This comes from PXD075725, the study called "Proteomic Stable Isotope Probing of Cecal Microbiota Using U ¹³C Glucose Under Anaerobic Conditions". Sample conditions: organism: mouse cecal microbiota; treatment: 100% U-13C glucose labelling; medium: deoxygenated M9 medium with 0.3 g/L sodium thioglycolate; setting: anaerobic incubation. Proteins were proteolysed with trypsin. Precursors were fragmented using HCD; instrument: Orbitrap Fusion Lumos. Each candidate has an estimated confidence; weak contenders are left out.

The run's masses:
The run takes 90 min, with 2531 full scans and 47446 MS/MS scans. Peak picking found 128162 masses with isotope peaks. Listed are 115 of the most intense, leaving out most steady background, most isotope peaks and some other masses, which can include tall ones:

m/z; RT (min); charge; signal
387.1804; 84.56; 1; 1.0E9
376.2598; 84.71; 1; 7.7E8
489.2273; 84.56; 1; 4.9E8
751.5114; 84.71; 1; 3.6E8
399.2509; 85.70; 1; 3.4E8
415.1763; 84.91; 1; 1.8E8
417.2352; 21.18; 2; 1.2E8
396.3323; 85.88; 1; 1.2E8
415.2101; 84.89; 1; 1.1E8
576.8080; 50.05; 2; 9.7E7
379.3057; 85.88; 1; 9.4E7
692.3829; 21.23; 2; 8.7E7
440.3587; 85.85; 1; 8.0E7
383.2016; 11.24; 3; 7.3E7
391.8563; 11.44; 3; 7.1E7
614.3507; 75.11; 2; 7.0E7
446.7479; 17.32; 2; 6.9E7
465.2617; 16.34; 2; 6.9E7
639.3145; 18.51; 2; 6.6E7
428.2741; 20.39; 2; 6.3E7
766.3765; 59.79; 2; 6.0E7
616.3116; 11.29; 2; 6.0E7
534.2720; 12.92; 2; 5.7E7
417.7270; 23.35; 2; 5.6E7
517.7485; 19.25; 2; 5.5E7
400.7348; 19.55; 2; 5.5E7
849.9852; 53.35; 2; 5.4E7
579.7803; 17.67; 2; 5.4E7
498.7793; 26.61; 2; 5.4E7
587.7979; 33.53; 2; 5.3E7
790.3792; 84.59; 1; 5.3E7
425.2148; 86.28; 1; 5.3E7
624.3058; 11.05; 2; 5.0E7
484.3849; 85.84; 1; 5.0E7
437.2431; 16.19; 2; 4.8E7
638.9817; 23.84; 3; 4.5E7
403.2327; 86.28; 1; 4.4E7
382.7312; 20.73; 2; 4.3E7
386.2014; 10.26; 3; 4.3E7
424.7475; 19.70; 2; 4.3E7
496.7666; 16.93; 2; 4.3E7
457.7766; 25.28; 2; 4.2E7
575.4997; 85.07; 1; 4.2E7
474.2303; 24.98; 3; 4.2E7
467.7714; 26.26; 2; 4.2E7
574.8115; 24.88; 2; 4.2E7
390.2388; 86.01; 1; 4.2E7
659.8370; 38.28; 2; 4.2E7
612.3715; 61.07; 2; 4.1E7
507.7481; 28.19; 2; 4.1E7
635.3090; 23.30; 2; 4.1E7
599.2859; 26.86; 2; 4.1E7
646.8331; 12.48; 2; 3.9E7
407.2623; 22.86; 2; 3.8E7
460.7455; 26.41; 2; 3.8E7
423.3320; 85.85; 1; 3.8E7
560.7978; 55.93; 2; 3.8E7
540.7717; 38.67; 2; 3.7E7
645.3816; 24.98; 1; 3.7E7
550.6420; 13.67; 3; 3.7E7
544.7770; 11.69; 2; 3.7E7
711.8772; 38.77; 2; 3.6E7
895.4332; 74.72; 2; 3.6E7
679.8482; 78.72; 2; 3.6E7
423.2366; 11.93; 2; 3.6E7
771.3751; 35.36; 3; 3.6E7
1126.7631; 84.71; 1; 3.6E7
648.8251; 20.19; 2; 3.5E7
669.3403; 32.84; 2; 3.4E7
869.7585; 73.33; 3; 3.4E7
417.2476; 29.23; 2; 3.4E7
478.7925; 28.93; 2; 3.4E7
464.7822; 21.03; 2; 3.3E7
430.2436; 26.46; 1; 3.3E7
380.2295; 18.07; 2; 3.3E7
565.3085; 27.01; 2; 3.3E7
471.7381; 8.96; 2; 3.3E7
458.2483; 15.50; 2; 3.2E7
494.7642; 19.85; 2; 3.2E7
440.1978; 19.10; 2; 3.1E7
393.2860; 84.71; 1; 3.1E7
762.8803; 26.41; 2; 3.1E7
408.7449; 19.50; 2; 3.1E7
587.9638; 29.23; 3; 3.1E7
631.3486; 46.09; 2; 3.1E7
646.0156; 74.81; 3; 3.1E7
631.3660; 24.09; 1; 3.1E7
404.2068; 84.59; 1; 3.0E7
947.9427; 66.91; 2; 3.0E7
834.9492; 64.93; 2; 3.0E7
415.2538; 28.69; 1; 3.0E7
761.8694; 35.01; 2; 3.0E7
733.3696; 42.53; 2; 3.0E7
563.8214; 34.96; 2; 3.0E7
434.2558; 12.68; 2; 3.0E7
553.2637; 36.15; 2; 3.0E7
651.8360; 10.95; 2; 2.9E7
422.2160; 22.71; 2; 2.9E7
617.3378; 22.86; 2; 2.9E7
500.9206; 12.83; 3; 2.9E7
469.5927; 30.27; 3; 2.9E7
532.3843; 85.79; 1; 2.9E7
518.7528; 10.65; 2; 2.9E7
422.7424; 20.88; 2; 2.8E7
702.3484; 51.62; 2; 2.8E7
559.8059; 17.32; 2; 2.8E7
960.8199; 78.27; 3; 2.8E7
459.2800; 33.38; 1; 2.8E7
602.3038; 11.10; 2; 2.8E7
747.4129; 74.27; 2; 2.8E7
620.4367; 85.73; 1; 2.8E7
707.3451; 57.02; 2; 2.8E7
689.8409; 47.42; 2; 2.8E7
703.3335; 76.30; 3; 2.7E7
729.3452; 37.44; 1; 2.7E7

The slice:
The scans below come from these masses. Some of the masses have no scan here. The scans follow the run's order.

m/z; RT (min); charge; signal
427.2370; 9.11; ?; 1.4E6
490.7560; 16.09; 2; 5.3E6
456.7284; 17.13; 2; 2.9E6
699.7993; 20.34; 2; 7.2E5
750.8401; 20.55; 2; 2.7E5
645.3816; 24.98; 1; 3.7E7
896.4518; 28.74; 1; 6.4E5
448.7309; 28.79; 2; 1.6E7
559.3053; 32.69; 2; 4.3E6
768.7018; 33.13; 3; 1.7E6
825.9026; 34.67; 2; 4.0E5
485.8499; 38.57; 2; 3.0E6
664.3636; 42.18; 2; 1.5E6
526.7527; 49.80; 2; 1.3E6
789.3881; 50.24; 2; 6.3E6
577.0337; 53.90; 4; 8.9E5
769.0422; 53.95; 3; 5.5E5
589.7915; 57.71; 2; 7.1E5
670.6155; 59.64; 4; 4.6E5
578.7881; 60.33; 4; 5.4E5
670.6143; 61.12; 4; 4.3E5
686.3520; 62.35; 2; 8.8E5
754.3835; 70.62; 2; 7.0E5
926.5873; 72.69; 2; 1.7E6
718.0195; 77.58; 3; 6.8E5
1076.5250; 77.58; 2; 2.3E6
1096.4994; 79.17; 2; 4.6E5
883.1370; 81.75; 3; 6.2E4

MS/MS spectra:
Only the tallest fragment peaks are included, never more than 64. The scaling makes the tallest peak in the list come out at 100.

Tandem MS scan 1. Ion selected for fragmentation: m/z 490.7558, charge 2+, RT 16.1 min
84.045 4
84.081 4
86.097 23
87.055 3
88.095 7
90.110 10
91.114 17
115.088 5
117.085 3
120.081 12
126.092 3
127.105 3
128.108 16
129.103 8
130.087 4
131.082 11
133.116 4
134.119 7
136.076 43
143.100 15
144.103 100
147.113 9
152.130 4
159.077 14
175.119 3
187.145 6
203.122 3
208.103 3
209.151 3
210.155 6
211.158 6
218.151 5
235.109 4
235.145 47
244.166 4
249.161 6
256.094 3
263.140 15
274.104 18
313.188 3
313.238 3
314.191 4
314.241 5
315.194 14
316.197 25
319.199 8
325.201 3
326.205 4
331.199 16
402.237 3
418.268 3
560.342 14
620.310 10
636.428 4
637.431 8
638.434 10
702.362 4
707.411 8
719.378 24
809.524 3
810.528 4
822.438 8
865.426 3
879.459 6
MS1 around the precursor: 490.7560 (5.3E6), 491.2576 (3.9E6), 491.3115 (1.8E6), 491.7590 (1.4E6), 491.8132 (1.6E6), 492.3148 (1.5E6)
Call: TGDFAAVTAK
Estimated confidence: confident, 99%
Competing matches: n/a
Peaks accounted for:
  84.081 imm(K-NH3)
  120.081 imm(F)
  129.103 y1-H2O
  130.087 y1-NH3
  131.082 a2
  147.113 y1
  159.077 b2
  218.151 y2
  256.094 b3-H2O
  274.104 b3
  319.199 y3
  418.268 y4
  560.342 y6
  707.411 y7
  822.438 y8
  879.459 y9
Looks chimeric with: YVVMSAPSK, charge 2, m/z 491.26; its peaks: b2 263.140, y3 331.199, y4 402.237, y6 620.310, y7 719.378

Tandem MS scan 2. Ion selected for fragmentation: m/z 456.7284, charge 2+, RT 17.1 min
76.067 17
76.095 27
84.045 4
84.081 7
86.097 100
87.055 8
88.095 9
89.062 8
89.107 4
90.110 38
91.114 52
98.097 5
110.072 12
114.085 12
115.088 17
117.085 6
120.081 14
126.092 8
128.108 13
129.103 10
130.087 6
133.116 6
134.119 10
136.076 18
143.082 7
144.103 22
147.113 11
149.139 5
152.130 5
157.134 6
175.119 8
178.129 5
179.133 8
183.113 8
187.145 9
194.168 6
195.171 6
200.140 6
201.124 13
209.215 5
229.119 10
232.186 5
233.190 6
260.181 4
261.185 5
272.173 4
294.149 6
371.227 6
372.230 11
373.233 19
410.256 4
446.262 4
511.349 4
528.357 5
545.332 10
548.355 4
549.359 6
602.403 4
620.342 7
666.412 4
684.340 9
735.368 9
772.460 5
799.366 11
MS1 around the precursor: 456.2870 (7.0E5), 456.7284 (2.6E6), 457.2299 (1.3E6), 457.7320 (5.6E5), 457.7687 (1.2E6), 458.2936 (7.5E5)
Call: LDYNLM(+15.99)K
Estimated confidence: probable, 95%
Competing matches: n/a
Peaks accounted for:
  84.081 imm(K-NH3)
  86.097 imm(L/I)
  87.055 imm(N)
  129.103 y1-H2O
  130.087 y1-NH3
  136.076 imm(Y)
  147.113 y1
  201.124 a2
  229.119 b2
  294.149 y2
  620.342 y5-CH4SO
  684.340 y5
  735.368 y6-CH4SO
  799.366 y6

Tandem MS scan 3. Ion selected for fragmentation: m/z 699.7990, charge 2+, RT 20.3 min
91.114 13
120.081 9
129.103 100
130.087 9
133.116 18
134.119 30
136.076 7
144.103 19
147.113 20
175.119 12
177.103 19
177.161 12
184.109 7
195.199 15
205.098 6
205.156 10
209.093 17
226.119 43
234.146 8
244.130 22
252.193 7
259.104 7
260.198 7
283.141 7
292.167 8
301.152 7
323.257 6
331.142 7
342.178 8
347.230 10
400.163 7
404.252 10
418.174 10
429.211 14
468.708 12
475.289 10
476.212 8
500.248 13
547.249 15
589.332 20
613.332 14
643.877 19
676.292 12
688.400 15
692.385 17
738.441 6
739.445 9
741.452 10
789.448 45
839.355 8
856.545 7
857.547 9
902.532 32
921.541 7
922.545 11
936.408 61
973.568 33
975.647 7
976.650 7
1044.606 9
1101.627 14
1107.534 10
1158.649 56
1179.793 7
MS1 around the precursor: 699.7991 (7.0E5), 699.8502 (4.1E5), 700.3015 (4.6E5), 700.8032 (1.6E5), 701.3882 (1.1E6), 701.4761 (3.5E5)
Call: no confident match

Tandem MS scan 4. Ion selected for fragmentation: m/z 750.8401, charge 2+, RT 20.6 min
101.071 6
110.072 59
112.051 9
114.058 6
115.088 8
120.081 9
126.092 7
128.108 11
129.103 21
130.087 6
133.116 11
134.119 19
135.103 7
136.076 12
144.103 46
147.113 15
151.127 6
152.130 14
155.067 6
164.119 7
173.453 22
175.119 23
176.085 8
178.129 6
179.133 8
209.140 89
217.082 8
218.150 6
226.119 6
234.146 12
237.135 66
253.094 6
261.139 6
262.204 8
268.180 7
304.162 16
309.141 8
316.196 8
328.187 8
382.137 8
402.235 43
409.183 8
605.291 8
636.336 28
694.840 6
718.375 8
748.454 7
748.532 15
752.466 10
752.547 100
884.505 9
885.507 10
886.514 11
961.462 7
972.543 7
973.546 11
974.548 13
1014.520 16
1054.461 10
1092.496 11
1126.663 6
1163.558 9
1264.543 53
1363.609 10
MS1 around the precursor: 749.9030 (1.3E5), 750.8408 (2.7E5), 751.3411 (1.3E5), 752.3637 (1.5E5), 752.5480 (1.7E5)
Call: HVGDMNELTAEER
Estimated confidence: confident, 99%
Competing matches: n/a
Peaks accounted for:
  110.072 imm(H)
  175.119 y1
  209.140 a2
  237.135 b2
  304.162 y2
  409.183 b4
  605.291 y5
  718.375 y6
  961.462 y8
  1092.496 y9
  1264.543 y11
  1363.609 y12

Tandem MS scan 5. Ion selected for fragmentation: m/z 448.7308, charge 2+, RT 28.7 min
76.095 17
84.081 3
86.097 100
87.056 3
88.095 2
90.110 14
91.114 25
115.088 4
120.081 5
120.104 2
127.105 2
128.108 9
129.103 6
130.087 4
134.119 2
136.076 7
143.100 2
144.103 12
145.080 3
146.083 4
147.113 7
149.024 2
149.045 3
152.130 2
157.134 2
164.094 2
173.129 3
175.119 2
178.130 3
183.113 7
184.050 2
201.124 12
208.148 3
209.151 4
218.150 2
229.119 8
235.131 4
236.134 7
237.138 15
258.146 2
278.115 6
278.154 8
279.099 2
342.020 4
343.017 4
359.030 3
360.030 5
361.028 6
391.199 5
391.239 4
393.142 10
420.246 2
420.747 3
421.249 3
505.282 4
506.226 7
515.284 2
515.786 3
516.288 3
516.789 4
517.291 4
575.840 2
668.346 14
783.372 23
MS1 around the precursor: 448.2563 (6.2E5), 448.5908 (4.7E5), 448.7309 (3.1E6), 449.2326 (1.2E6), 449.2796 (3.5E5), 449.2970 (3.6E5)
Compared with scan 2, the neutral mass is about 16.00 Da lighter. The peaks in common include that scan's b2 and y1. Shifted by that mass: scan 2's y2 to 278.154, y5 to 668.346, y6 to 783.372.
Call: LDYNLMK
Estimated confidence: confident, 99%
Competing matches: n/a
Peaks accounted for:
  84.081 imm(K-NH3)
  86.097 imm(L/I)
  87.056 imm(N)
  129.103 y1-H2O
  130.087 y1-NH3
  136.076 imm(Y)
  147.113 y1
  201.124 a2
  229.119 b2
  278.115 YN internal
  278.154 y2
  279.099 DY internal
  391.199 YNL internal
  391.239 y3
  393.142 DYN internal
  505.282 y4
  506.226 b4
  668.346 y5
  783.372 y6

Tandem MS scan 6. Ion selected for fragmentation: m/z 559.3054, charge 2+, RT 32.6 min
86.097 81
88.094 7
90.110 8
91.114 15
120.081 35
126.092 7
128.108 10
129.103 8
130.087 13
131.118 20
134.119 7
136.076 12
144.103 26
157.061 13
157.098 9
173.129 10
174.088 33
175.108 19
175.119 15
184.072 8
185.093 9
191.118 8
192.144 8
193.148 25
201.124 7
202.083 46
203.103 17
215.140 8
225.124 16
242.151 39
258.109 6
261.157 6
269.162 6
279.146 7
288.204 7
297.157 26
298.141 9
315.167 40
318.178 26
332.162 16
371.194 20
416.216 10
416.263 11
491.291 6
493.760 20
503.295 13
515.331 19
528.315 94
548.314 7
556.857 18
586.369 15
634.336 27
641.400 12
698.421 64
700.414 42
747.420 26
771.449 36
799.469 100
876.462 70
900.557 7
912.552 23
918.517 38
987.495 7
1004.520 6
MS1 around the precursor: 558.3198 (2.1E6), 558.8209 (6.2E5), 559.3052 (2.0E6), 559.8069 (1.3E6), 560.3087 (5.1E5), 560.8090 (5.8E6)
Call: IQEIMNTLR
Estimated confidence: confident, 99%
Competing matches: n/a
Peaks accounted for:
  86.097 imm(L/I)
  175.119 y1
  225.124 b2-NH3
  242.151 b2
  288.204 y2
  371.194 b3
  493.760 y8-H2O 2+
  503.295 y4
  634.336 y5
  747.420 y6
  876.462 y7
  987.495 y8-NH3
  1004.520 y8

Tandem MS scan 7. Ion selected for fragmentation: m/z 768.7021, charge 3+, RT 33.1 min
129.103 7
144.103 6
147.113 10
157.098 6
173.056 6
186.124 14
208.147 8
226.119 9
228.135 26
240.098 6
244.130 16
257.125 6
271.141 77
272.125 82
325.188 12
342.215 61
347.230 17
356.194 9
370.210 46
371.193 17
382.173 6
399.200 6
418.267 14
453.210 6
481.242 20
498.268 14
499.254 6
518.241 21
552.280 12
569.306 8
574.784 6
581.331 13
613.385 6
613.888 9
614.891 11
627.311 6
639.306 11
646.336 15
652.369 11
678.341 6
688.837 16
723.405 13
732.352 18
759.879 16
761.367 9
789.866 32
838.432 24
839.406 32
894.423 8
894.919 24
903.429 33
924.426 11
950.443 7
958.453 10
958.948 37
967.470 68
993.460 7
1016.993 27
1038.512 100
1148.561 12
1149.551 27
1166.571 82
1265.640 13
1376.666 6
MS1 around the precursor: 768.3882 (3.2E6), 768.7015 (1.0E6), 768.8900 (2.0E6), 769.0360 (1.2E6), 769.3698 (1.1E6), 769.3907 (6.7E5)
Call: DGVVQQVDSPQNLYDKPC(+57.02)NK
Estimated confidence: confident, 99%
Competing matches: n/a
Peaks accounted for:
  129.103 y1-H2O
  147.113 y1
  157.098 GV internal
  173.056 b2
  226.119 PQ internal
  228.135 VQ internal
  244.130 a3
  257.125 QQ internal
  272.125 b3
  356.194 VQQ internal
  371.193 b4
  481.242 b5-H2O
  499.254 b5
  518.241 y4
  627.311 b6
  646.336 y5
  688.837 y11 2+
  732.352 y12 2+
  761.367 y6
  789.866 y13 2+
  839.406 y14 2+
  894.423 y15-H2O 2+
  894.919 y15-NH3 2+
  903.429 y15 2+
  924.426 y7
  958.453 y16-H2O 2+
  958.948 y16-NH3 2+
  1016.993 y17 2+
  1376.666 y11

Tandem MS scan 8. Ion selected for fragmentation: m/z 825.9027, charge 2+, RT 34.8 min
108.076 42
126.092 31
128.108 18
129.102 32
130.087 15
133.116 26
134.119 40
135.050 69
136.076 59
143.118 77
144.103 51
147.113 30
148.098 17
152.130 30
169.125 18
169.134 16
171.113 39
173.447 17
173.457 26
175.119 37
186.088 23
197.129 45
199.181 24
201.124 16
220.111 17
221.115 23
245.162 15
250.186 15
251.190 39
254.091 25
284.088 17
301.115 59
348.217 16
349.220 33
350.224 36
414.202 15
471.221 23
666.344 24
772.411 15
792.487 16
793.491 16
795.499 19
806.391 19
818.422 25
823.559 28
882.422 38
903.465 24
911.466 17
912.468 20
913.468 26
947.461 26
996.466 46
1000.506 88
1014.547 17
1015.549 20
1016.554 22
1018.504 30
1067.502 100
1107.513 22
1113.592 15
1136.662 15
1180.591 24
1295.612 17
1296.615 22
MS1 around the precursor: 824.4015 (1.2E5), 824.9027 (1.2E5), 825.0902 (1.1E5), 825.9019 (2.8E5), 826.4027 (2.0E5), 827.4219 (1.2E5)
Call: AVGQDIANTDYDQIK
Estimated confidence: confident, 99%
Competing matches: n/a
Peaks accounted for:
  129.102 y1-H2O
  130.087 y1-NH3
  136.076 imm(Y)
  143.118 a2
  147.113 y1
  171.113 b2
  301.115 GQD internal
  414.202 GQDI internal
  471.221 b5
  666.344 y5
  882.422 y7
  996.466 y8
  1067.502 y9
  1180.591 y10
  1295.612 y11
  1296.615 y11 13C

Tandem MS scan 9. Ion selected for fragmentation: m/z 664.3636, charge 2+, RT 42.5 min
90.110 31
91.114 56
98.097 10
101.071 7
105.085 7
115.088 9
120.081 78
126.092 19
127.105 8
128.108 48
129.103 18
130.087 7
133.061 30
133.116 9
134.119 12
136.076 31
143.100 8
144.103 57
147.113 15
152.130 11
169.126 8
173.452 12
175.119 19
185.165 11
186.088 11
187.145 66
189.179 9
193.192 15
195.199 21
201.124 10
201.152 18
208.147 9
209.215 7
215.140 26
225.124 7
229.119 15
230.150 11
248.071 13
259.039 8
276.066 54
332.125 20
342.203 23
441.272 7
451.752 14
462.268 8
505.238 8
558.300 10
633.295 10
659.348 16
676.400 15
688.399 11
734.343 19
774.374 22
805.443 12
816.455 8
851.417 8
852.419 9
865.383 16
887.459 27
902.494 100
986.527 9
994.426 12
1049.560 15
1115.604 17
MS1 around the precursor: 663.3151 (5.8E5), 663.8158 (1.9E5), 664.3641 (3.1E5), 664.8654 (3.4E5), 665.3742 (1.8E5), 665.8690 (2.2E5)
Call: IDLVIDTPTQGR
Estimated confidence: probable, 90%
Competing matches: n/a
Peaks accounted for:
  101.071 imm(Q)
  175.119 y1
  201.124 a2
  229.119 b2
  342.203 b3
  441.272 b4
  558.300 y5
  659.348 y6
  774.374 y7
  887.459 y8
  986.527 y9

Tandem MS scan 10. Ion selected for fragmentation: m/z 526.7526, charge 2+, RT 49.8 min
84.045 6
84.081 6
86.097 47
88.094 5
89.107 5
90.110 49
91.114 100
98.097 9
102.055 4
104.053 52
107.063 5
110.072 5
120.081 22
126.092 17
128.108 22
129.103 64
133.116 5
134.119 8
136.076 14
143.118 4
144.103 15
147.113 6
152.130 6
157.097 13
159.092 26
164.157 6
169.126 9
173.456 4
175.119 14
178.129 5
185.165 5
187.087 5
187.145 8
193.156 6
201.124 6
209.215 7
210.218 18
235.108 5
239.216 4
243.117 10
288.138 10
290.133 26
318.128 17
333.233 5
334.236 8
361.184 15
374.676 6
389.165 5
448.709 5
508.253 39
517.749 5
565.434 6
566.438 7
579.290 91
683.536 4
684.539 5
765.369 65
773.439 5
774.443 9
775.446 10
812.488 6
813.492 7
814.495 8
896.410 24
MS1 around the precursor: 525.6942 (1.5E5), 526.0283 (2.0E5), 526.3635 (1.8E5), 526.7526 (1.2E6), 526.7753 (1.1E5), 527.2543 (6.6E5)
Call: GVMWAFGER
Estimated confidence: confident, 99%
Competing matches: n/a
Peaks accounted for:
  84.045 imm(E-H2O)
  102.055 imm(E)
  104.053 imm(M)
  120.081 imm(F)
  129.103 a2
  157.097 b2
  159.092 imm(W)
  175.119 y1
  288.138 b3
  290.133 MW-CO internal
  318.128 MW internal
  361.184 y3
  374.676 y6-NH3 2+
  389.165 MWA internal
  448.709 y7 2+
  508.253 y4
  517.749 precursor-H2O 2+
  579.290 y5
  765.369 y6
  896.410 y7

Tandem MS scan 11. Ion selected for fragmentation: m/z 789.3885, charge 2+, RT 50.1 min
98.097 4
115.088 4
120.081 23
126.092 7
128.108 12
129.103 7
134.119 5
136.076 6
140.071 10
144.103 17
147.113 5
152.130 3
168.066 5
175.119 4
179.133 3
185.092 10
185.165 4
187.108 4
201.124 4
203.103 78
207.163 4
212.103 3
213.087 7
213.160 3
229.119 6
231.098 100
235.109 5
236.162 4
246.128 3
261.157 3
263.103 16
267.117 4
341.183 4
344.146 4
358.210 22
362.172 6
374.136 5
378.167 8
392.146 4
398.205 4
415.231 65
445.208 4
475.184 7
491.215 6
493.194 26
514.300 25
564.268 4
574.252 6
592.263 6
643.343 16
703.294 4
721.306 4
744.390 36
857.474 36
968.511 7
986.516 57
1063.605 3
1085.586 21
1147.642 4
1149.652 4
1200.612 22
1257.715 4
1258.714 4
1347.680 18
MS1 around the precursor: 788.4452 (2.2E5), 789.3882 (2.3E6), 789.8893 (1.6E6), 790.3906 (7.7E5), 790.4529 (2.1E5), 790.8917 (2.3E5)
Call: TEFDVELTEVGPNK
Estimated confidence: confident, 99%
Competing matches: n/a
Peaks accounted for:
  120.081 imm(F)
  129.103 y1-H2O
  147.113 y1
  201.124 VE-CO internal
  203.103 a2
  212.103 PN internal
  213.087 b2-H2O
  229.119 VE internal
  231.098 b2
  235.109 FD-CO internal
  261.157 y2
  263.103 FD internal
  341.183 y3-NH3
  344.146 DVE internal
  358.210 y3
  362.172 FDV internal
  374.136 EFD-H2O internal
  378.167 b3
  392.146 EFD internal
  398.205 y4-NH3
  415.231 y4
  475.184 b4-H2O
  491.215 EFDV internal
  493.194 b4
  514.300 y5
  564.268 a5
  574.252 b5-H2O
  592.263 b5
  643.343 y6
  703.294 b6-H2O
  721.306 b6
  744.390 y7
  857.474 y8
  968.511 y9-H2O
  986.516 y9
  1085.586 y10
  1200.612 y11
  1347.680 y12

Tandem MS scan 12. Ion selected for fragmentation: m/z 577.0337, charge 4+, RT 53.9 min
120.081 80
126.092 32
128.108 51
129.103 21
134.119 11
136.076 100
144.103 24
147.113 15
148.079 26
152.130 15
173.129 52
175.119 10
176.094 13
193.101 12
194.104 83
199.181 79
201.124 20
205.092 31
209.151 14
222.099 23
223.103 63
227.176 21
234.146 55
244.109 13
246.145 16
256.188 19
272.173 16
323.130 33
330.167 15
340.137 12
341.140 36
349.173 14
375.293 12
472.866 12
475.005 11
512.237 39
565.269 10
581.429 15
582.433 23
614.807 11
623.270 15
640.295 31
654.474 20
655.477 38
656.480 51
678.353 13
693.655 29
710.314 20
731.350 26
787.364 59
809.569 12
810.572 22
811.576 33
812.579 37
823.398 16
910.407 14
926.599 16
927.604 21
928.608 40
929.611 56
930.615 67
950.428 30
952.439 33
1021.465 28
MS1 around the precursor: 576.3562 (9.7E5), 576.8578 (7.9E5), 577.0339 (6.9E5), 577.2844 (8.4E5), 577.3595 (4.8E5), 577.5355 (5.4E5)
Call: IIGDHTDKYIQAYFQYDSK
Estimated confidence: confident, 99%
Competing matches: n/a
Peaks accounted for:
  120.081 imm(F)
  129.103 y1-H2O
  136.076 imm(Y)
  147.113 y1
  199.181 a2
  227.176 b2
  234.146 y2
  349.173 y3
  512.237 y4
  623.270 y5-NH3
  640.295 y5
  678.353 b12 2+
  693.655 y17 3+
  731.350 y18 3+
  787.364 y6
  950.428 y7
  1021.465 y8

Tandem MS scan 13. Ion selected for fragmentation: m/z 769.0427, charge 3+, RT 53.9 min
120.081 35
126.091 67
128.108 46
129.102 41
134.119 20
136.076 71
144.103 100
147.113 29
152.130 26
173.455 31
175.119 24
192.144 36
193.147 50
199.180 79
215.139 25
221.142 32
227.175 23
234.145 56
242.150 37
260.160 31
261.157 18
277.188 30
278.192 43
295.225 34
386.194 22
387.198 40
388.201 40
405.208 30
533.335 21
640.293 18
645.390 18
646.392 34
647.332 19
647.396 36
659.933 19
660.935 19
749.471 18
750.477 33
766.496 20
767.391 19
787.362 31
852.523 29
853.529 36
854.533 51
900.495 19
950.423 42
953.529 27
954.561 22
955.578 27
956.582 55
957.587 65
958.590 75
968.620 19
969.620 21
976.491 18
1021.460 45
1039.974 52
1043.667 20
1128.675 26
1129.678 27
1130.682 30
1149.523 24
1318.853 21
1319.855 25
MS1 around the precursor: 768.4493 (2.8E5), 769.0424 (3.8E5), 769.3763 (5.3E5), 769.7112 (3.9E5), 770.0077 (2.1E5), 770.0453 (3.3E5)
Same neutral mass as scan 12, in a different charge state and at about the same time. The peaks in common include that scan's b2, y1, y2, y5, y6, y7 and y8.
Call: IIGDHTDKYIQAYFQYDSK
Estimated confidence: probable, 90%
Competing matches: n/a
Peaks accounted for:
  120.081 imm(F)
  129.102 y1-H2O
  136.076 imm(Y)
  147.113 y1
  199.180 a2
  227.175 b2
  234.145 y2
  640.293 y5
  787.362 y6
  950.423 y7
  1021.460 y8
  1039.974 y17 2+
  1149.523 y9

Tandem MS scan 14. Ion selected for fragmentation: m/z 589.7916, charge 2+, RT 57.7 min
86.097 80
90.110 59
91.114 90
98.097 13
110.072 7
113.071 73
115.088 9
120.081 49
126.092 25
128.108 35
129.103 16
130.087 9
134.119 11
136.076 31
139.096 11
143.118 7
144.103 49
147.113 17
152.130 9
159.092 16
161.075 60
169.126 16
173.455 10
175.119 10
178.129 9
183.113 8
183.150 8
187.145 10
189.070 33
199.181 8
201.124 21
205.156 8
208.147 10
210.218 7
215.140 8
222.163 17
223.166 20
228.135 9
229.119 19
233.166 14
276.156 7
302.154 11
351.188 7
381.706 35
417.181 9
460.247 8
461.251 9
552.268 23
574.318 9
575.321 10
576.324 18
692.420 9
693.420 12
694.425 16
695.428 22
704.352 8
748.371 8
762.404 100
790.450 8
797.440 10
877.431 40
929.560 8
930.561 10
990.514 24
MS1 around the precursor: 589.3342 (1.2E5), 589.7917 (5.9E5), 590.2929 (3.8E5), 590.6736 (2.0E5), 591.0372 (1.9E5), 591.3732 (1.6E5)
Call: GMLDPIFEEK
Estimated confidence: confident, 99%
Competing matches: n/a
Peaks accounted for:
  86.097 imm(L/I)
  120.081 imm(F)
  129.103 y1-H2O
  130.087 y1-NH3
  147.113 y1
  161.075 a2
  189.070 b2
  276.156 y2
  302.154 b3
  381.706 y6 2+
  417.181 b4
  552.268 y4
  762.404 y6
  877.431 y7
  990.514 y8

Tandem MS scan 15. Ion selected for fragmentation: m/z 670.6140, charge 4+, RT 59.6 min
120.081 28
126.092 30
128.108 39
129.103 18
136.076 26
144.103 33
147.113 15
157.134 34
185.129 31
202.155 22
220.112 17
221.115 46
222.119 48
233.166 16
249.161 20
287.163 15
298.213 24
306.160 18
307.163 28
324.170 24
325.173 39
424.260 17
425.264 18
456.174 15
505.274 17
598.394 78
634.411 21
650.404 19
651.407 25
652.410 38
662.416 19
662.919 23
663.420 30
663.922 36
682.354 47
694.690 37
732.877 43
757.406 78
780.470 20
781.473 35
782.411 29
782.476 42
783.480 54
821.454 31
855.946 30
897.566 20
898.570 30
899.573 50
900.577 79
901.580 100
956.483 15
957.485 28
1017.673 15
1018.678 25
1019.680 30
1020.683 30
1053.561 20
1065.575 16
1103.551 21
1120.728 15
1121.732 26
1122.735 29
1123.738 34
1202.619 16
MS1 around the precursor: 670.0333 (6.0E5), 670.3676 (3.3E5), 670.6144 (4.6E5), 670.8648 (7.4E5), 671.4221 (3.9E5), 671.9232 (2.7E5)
Call: KVVISAPAGN(+0.98)DLPTIVFNTNHETLK
Estimated confidence: probable, 85%
Competing matches: n/a
Peaks accounted for:
  120.081 imm(F)
  129.103 y1-H2O
  147.113 y1
  505.274 y13 3+
  598.394 b6
  694.690 y19 3+
  757.406 y13 2+
  956.483 y8
  957.485 y17 2+
  1053.561 b11
  1103.551 y9
  1202.619 y10

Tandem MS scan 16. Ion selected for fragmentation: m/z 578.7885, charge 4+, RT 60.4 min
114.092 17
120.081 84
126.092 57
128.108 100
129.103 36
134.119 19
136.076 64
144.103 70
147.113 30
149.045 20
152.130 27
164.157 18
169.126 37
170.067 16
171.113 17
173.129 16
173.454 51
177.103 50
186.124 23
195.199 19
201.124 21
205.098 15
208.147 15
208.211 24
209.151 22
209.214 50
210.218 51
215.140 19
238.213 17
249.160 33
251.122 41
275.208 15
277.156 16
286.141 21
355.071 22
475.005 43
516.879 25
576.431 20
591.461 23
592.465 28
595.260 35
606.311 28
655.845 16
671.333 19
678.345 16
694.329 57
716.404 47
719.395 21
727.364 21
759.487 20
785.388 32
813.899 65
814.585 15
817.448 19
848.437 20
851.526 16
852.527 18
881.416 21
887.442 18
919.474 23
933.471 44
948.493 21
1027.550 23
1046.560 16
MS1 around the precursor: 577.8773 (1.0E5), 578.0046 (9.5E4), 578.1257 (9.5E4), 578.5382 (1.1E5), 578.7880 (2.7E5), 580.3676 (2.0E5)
Call: MFDFERPNIEIAEISEDKK via the M+1 peak
Estimated confidence: probable, 90%
Competing matches: n/a
Peaks accounted for:
  120.081 imm(F)
  129.103 y1-H2O
  147.113 y1
  251.122 a2
  275.208 y2
  606.311 y5
  678.345 y17 3+
  719.395 y6
  727.364 y18 3+
  848.437 y7
  919.474 y8

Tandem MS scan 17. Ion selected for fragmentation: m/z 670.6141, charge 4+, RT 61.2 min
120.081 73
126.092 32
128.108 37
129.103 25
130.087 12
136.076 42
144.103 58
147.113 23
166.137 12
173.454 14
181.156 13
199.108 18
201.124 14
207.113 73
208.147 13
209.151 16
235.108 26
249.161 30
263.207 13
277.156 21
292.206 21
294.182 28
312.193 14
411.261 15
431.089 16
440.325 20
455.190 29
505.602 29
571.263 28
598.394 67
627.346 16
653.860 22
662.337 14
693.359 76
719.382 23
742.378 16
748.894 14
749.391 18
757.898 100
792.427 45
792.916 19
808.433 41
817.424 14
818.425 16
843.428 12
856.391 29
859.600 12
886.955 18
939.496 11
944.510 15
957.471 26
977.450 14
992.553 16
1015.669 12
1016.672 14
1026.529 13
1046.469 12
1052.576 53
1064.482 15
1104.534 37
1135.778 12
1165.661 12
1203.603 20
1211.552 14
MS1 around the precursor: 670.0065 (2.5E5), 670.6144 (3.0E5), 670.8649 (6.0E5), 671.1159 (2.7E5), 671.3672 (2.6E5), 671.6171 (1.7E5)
Call: KVVISAPAGNDLPTIVFNTN(+0.98)HETLK
Estimated confidence: confident, 98%
Competing matches: n/a
Peaks accounted for:
  120.081 imm(F)
  129.103 y1-H2O
  130.087 y1-NH3
  147.113 y1
  294.182 LPT-H2O internal
  312.193 LPT internal
  411.261 PTIV internal
  440.325 b4
  455.190 PAGND internal
  505.602 y13 3+
  598.394 b6
  627.346 y5
  662.337 y18 3+
  742.378 y6
  748.894 y13-H2O 2+
  749.391 y13-NH3 2+
  757.898 y13 2+
  843.428 y7
  957.471 y8
  1052.576 b11
  1104.534 y9
  1165.661 b12
  1203.603 y10

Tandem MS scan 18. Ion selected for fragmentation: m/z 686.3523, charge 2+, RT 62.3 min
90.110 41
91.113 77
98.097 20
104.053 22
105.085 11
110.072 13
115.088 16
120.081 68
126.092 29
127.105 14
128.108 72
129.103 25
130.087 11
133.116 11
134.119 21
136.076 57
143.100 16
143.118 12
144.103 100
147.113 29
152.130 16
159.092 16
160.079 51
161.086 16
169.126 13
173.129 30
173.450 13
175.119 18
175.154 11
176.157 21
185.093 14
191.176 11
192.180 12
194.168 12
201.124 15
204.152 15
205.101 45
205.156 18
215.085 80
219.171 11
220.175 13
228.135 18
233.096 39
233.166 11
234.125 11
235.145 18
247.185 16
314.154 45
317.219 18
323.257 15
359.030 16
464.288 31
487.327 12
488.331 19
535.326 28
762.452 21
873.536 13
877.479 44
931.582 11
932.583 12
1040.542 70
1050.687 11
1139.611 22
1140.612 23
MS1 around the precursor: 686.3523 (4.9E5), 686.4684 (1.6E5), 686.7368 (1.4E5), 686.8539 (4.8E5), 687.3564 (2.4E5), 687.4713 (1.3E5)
Call: MTVYDNIAFGLK
Estimated confidence: confident, 99%
Competing matches: n/a
Peaks accounted for:
  104.053 imm(M)
  120.081 imm(F)
  129.103 y1-H2O
  130.087 y1-NH3
  136.076 imm(Y)
  147.113 y1
  205.101 a2
  215.085 b2-H2O
  233.096 b2
  314.154 b3-H2O
  317.219 y3
  464.288 y4
  535.326 y5
  762.452 y7
  877.479 y8
  1040.542 y9
  1139.611 y10
  1140.612 y10 13C

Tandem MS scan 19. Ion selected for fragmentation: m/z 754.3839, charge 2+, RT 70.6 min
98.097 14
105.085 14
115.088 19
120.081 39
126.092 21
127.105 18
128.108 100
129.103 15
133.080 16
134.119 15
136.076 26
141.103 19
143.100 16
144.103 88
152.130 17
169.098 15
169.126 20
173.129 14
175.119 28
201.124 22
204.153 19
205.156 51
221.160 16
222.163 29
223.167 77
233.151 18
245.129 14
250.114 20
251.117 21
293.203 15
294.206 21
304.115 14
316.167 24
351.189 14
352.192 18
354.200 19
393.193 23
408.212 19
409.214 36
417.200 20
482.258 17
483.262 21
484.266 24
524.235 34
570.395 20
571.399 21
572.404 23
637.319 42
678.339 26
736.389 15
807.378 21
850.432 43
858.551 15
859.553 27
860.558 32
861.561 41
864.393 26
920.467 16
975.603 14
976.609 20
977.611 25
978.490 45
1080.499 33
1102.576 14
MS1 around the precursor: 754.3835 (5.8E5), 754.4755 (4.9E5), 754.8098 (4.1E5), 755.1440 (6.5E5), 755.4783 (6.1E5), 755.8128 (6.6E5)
Call: ISTDLQNVIMSMR
Estimated confidence: confident, 99%
Competing matches: n/a
Peaks accounted for:
  173.129 a2
  175.119 y1
  201.124 b2
  393.193 y3
  417.200 b4
  524.235 y4
  637.319 y5
  736.389 y6
  850.432 y7
  978.490 y8

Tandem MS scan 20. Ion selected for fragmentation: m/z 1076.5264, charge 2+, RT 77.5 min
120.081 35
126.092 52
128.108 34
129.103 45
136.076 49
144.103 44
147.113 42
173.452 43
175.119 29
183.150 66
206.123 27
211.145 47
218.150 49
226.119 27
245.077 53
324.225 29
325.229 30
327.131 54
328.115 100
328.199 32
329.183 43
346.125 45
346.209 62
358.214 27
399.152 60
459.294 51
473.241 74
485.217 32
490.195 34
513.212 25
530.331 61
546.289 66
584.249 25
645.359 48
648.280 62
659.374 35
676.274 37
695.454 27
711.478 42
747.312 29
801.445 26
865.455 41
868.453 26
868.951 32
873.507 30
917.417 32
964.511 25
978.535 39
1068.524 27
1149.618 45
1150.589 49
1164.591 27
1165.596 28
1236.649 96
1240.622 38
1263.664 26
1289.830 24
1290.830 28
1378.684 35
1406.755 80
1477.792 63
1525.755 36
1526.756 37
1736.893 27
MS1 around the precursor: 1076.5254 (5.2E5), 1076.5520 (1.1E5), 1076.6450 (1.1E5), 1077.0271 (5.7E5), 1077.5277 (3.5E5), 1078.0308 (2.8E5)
Call: no reliable match

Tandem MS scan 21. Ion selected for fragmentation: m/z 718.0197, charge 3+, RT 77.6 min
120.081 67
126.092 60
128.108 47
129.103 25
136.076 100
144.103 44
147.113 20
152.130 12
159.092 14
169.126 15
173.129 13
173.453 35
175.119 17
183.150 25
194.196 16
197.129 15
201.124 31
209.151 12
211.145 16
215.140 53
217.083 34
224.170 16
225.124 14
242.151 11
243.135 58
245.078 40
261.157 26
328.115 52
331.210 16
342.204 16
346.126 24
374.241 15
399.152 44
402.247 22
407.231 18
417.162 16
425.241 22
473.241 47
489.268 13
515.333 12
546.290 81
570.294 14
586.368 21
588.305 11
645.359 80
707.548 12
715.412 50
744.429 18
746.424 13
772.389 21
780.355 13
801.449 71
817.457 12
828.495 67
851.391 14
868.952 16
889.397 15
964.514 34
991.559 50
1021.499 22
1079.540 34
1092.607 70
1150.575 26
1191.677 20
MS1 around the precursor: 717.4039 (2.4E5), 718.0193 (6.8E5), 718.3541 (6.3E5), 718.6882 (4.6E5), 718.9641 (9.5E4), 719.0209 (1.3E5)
Call: unidentified

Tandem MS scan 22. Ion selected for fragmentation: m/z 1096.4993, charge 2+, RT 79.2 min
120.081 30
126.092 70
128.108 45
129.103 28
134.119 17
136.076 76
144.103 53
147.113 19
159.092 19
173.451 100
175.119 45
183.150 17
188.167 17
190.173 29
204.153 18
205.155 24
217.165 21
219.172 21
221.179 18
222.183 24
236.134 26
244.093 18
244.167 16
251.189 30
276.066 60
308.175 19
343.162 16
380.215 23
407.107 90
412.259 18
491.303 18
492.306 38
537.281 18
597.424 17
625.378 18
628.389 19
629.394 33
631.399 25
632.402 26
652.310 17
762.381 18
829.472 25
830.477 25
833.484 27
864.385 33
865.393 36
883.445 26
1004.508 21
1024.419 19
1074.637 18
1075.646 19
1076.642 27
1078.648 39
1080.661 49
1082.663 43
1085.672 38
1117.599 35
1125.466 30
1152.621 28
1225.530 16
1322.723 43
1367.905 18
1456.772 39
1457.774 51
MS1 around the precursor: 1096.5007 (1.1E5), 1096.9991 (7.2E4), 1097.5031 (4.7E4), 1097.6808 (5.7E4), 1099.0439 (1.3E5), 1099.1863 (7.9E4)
Call: C(+57.02)DMVDDPELLELVDMEIR
Estimated confidence: probable, 90%
Competing matches: n/a
Peaks accounted for:
  175.119 y1
  276.066 b2
  407.107 b3
  762.381 y6
  1004.508 y8
  1117.599 y9
  1456.772 y12
  1457.774 y12 13C

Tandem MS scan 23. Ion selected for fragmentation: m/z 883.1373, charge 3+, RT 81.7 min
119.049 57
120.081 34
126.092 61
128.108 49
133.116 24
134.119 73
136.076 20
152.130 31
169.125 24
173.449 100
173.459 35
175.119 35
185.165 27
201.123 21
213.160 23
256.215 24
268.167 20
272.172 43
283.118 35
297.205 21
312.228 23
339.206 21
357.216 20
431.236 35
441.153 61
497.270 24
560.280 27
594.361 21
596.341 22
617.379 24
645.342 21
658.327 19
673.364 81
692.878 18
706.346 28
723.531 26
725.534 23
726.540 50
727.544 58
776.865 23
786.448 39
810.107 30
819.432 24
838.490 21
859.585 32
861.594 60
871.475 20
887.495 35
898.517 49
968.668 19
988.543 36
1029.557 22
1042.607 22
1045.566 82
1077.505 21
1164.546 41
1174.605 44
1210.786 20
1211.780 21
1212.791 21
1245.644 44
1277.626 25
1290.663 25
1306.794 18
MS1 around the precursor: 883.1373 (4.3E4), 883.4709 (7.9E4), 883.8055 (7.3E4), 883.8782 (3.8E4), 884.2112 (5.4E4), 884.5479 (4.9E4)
Call: VSVGATVTIMSAATLAEGTTIIENAAR
Estimated confidence: probable, 90%
Competing matches: n/a
Peaks accounted for:
  175.119 y1
  268.167 b3-H2O
  357.216 AATL internal
  431.236 y4
  497.270 b6-H2O
  560.280 y5
  596.341 b7-H2O
  673.364 y6
  786.448 y7
  887.495 y8
  988.543 y9
  1045.566 y10
  1174.605 y11
  1245.644 y12

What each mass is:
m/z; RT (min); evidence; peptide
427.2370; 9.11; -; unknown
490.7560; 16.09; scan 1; TGDFAAVTAK
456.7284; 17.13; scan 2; LDYNLM(+15.99)K
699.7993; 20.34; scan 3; unknown
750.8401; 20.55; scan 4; HVGDMNELTAEER
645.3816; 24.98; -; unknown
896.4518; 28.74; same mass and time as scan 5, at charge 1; LDYNLMK
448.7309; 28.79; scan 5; LDYNLMK
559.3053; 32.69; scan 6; IQEIMNTLR
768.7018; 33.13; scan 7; DGVVQQVDSPQNLYDKPC(+57.02)NK
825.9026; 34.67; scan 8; AVGQDIANTDYDQIK
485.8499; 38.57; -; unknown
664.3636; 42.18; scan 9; IDLVIDTPTQGR
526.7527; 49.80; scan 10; GVMWAFGER
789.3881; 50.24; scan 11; TEFDVELTEVGPNK
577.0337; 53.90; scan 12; IIGDHTDKYIQAYFQYDSK
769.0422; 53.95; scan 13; IIGDHTDKYIQAYFQYDSK
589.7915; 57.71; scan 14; GMLDPIFEEK
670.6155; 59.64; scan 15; KVVISAPAGN(+0.98)DLPTIVFNTNHETLK
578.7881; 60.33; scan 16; MFDFERPNIEIAEISEDKK via the M+1 peak
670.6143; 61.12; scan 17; KVVISAPAGNDLPTIVFNTN(+0.98)HETLK
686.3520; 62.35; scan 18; MTVYDNIAFGLK
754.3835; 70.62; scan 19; ISTDLQNVIMSMR
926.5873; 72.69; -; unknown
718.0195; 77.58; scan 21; unknown
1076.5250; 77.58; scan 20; unknown
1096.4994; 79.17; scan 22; C(+57.02)DMVDDPELLELVDMEIR
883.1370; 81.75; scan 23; VSVGATVTIMSAATLAEGTTIIENAAR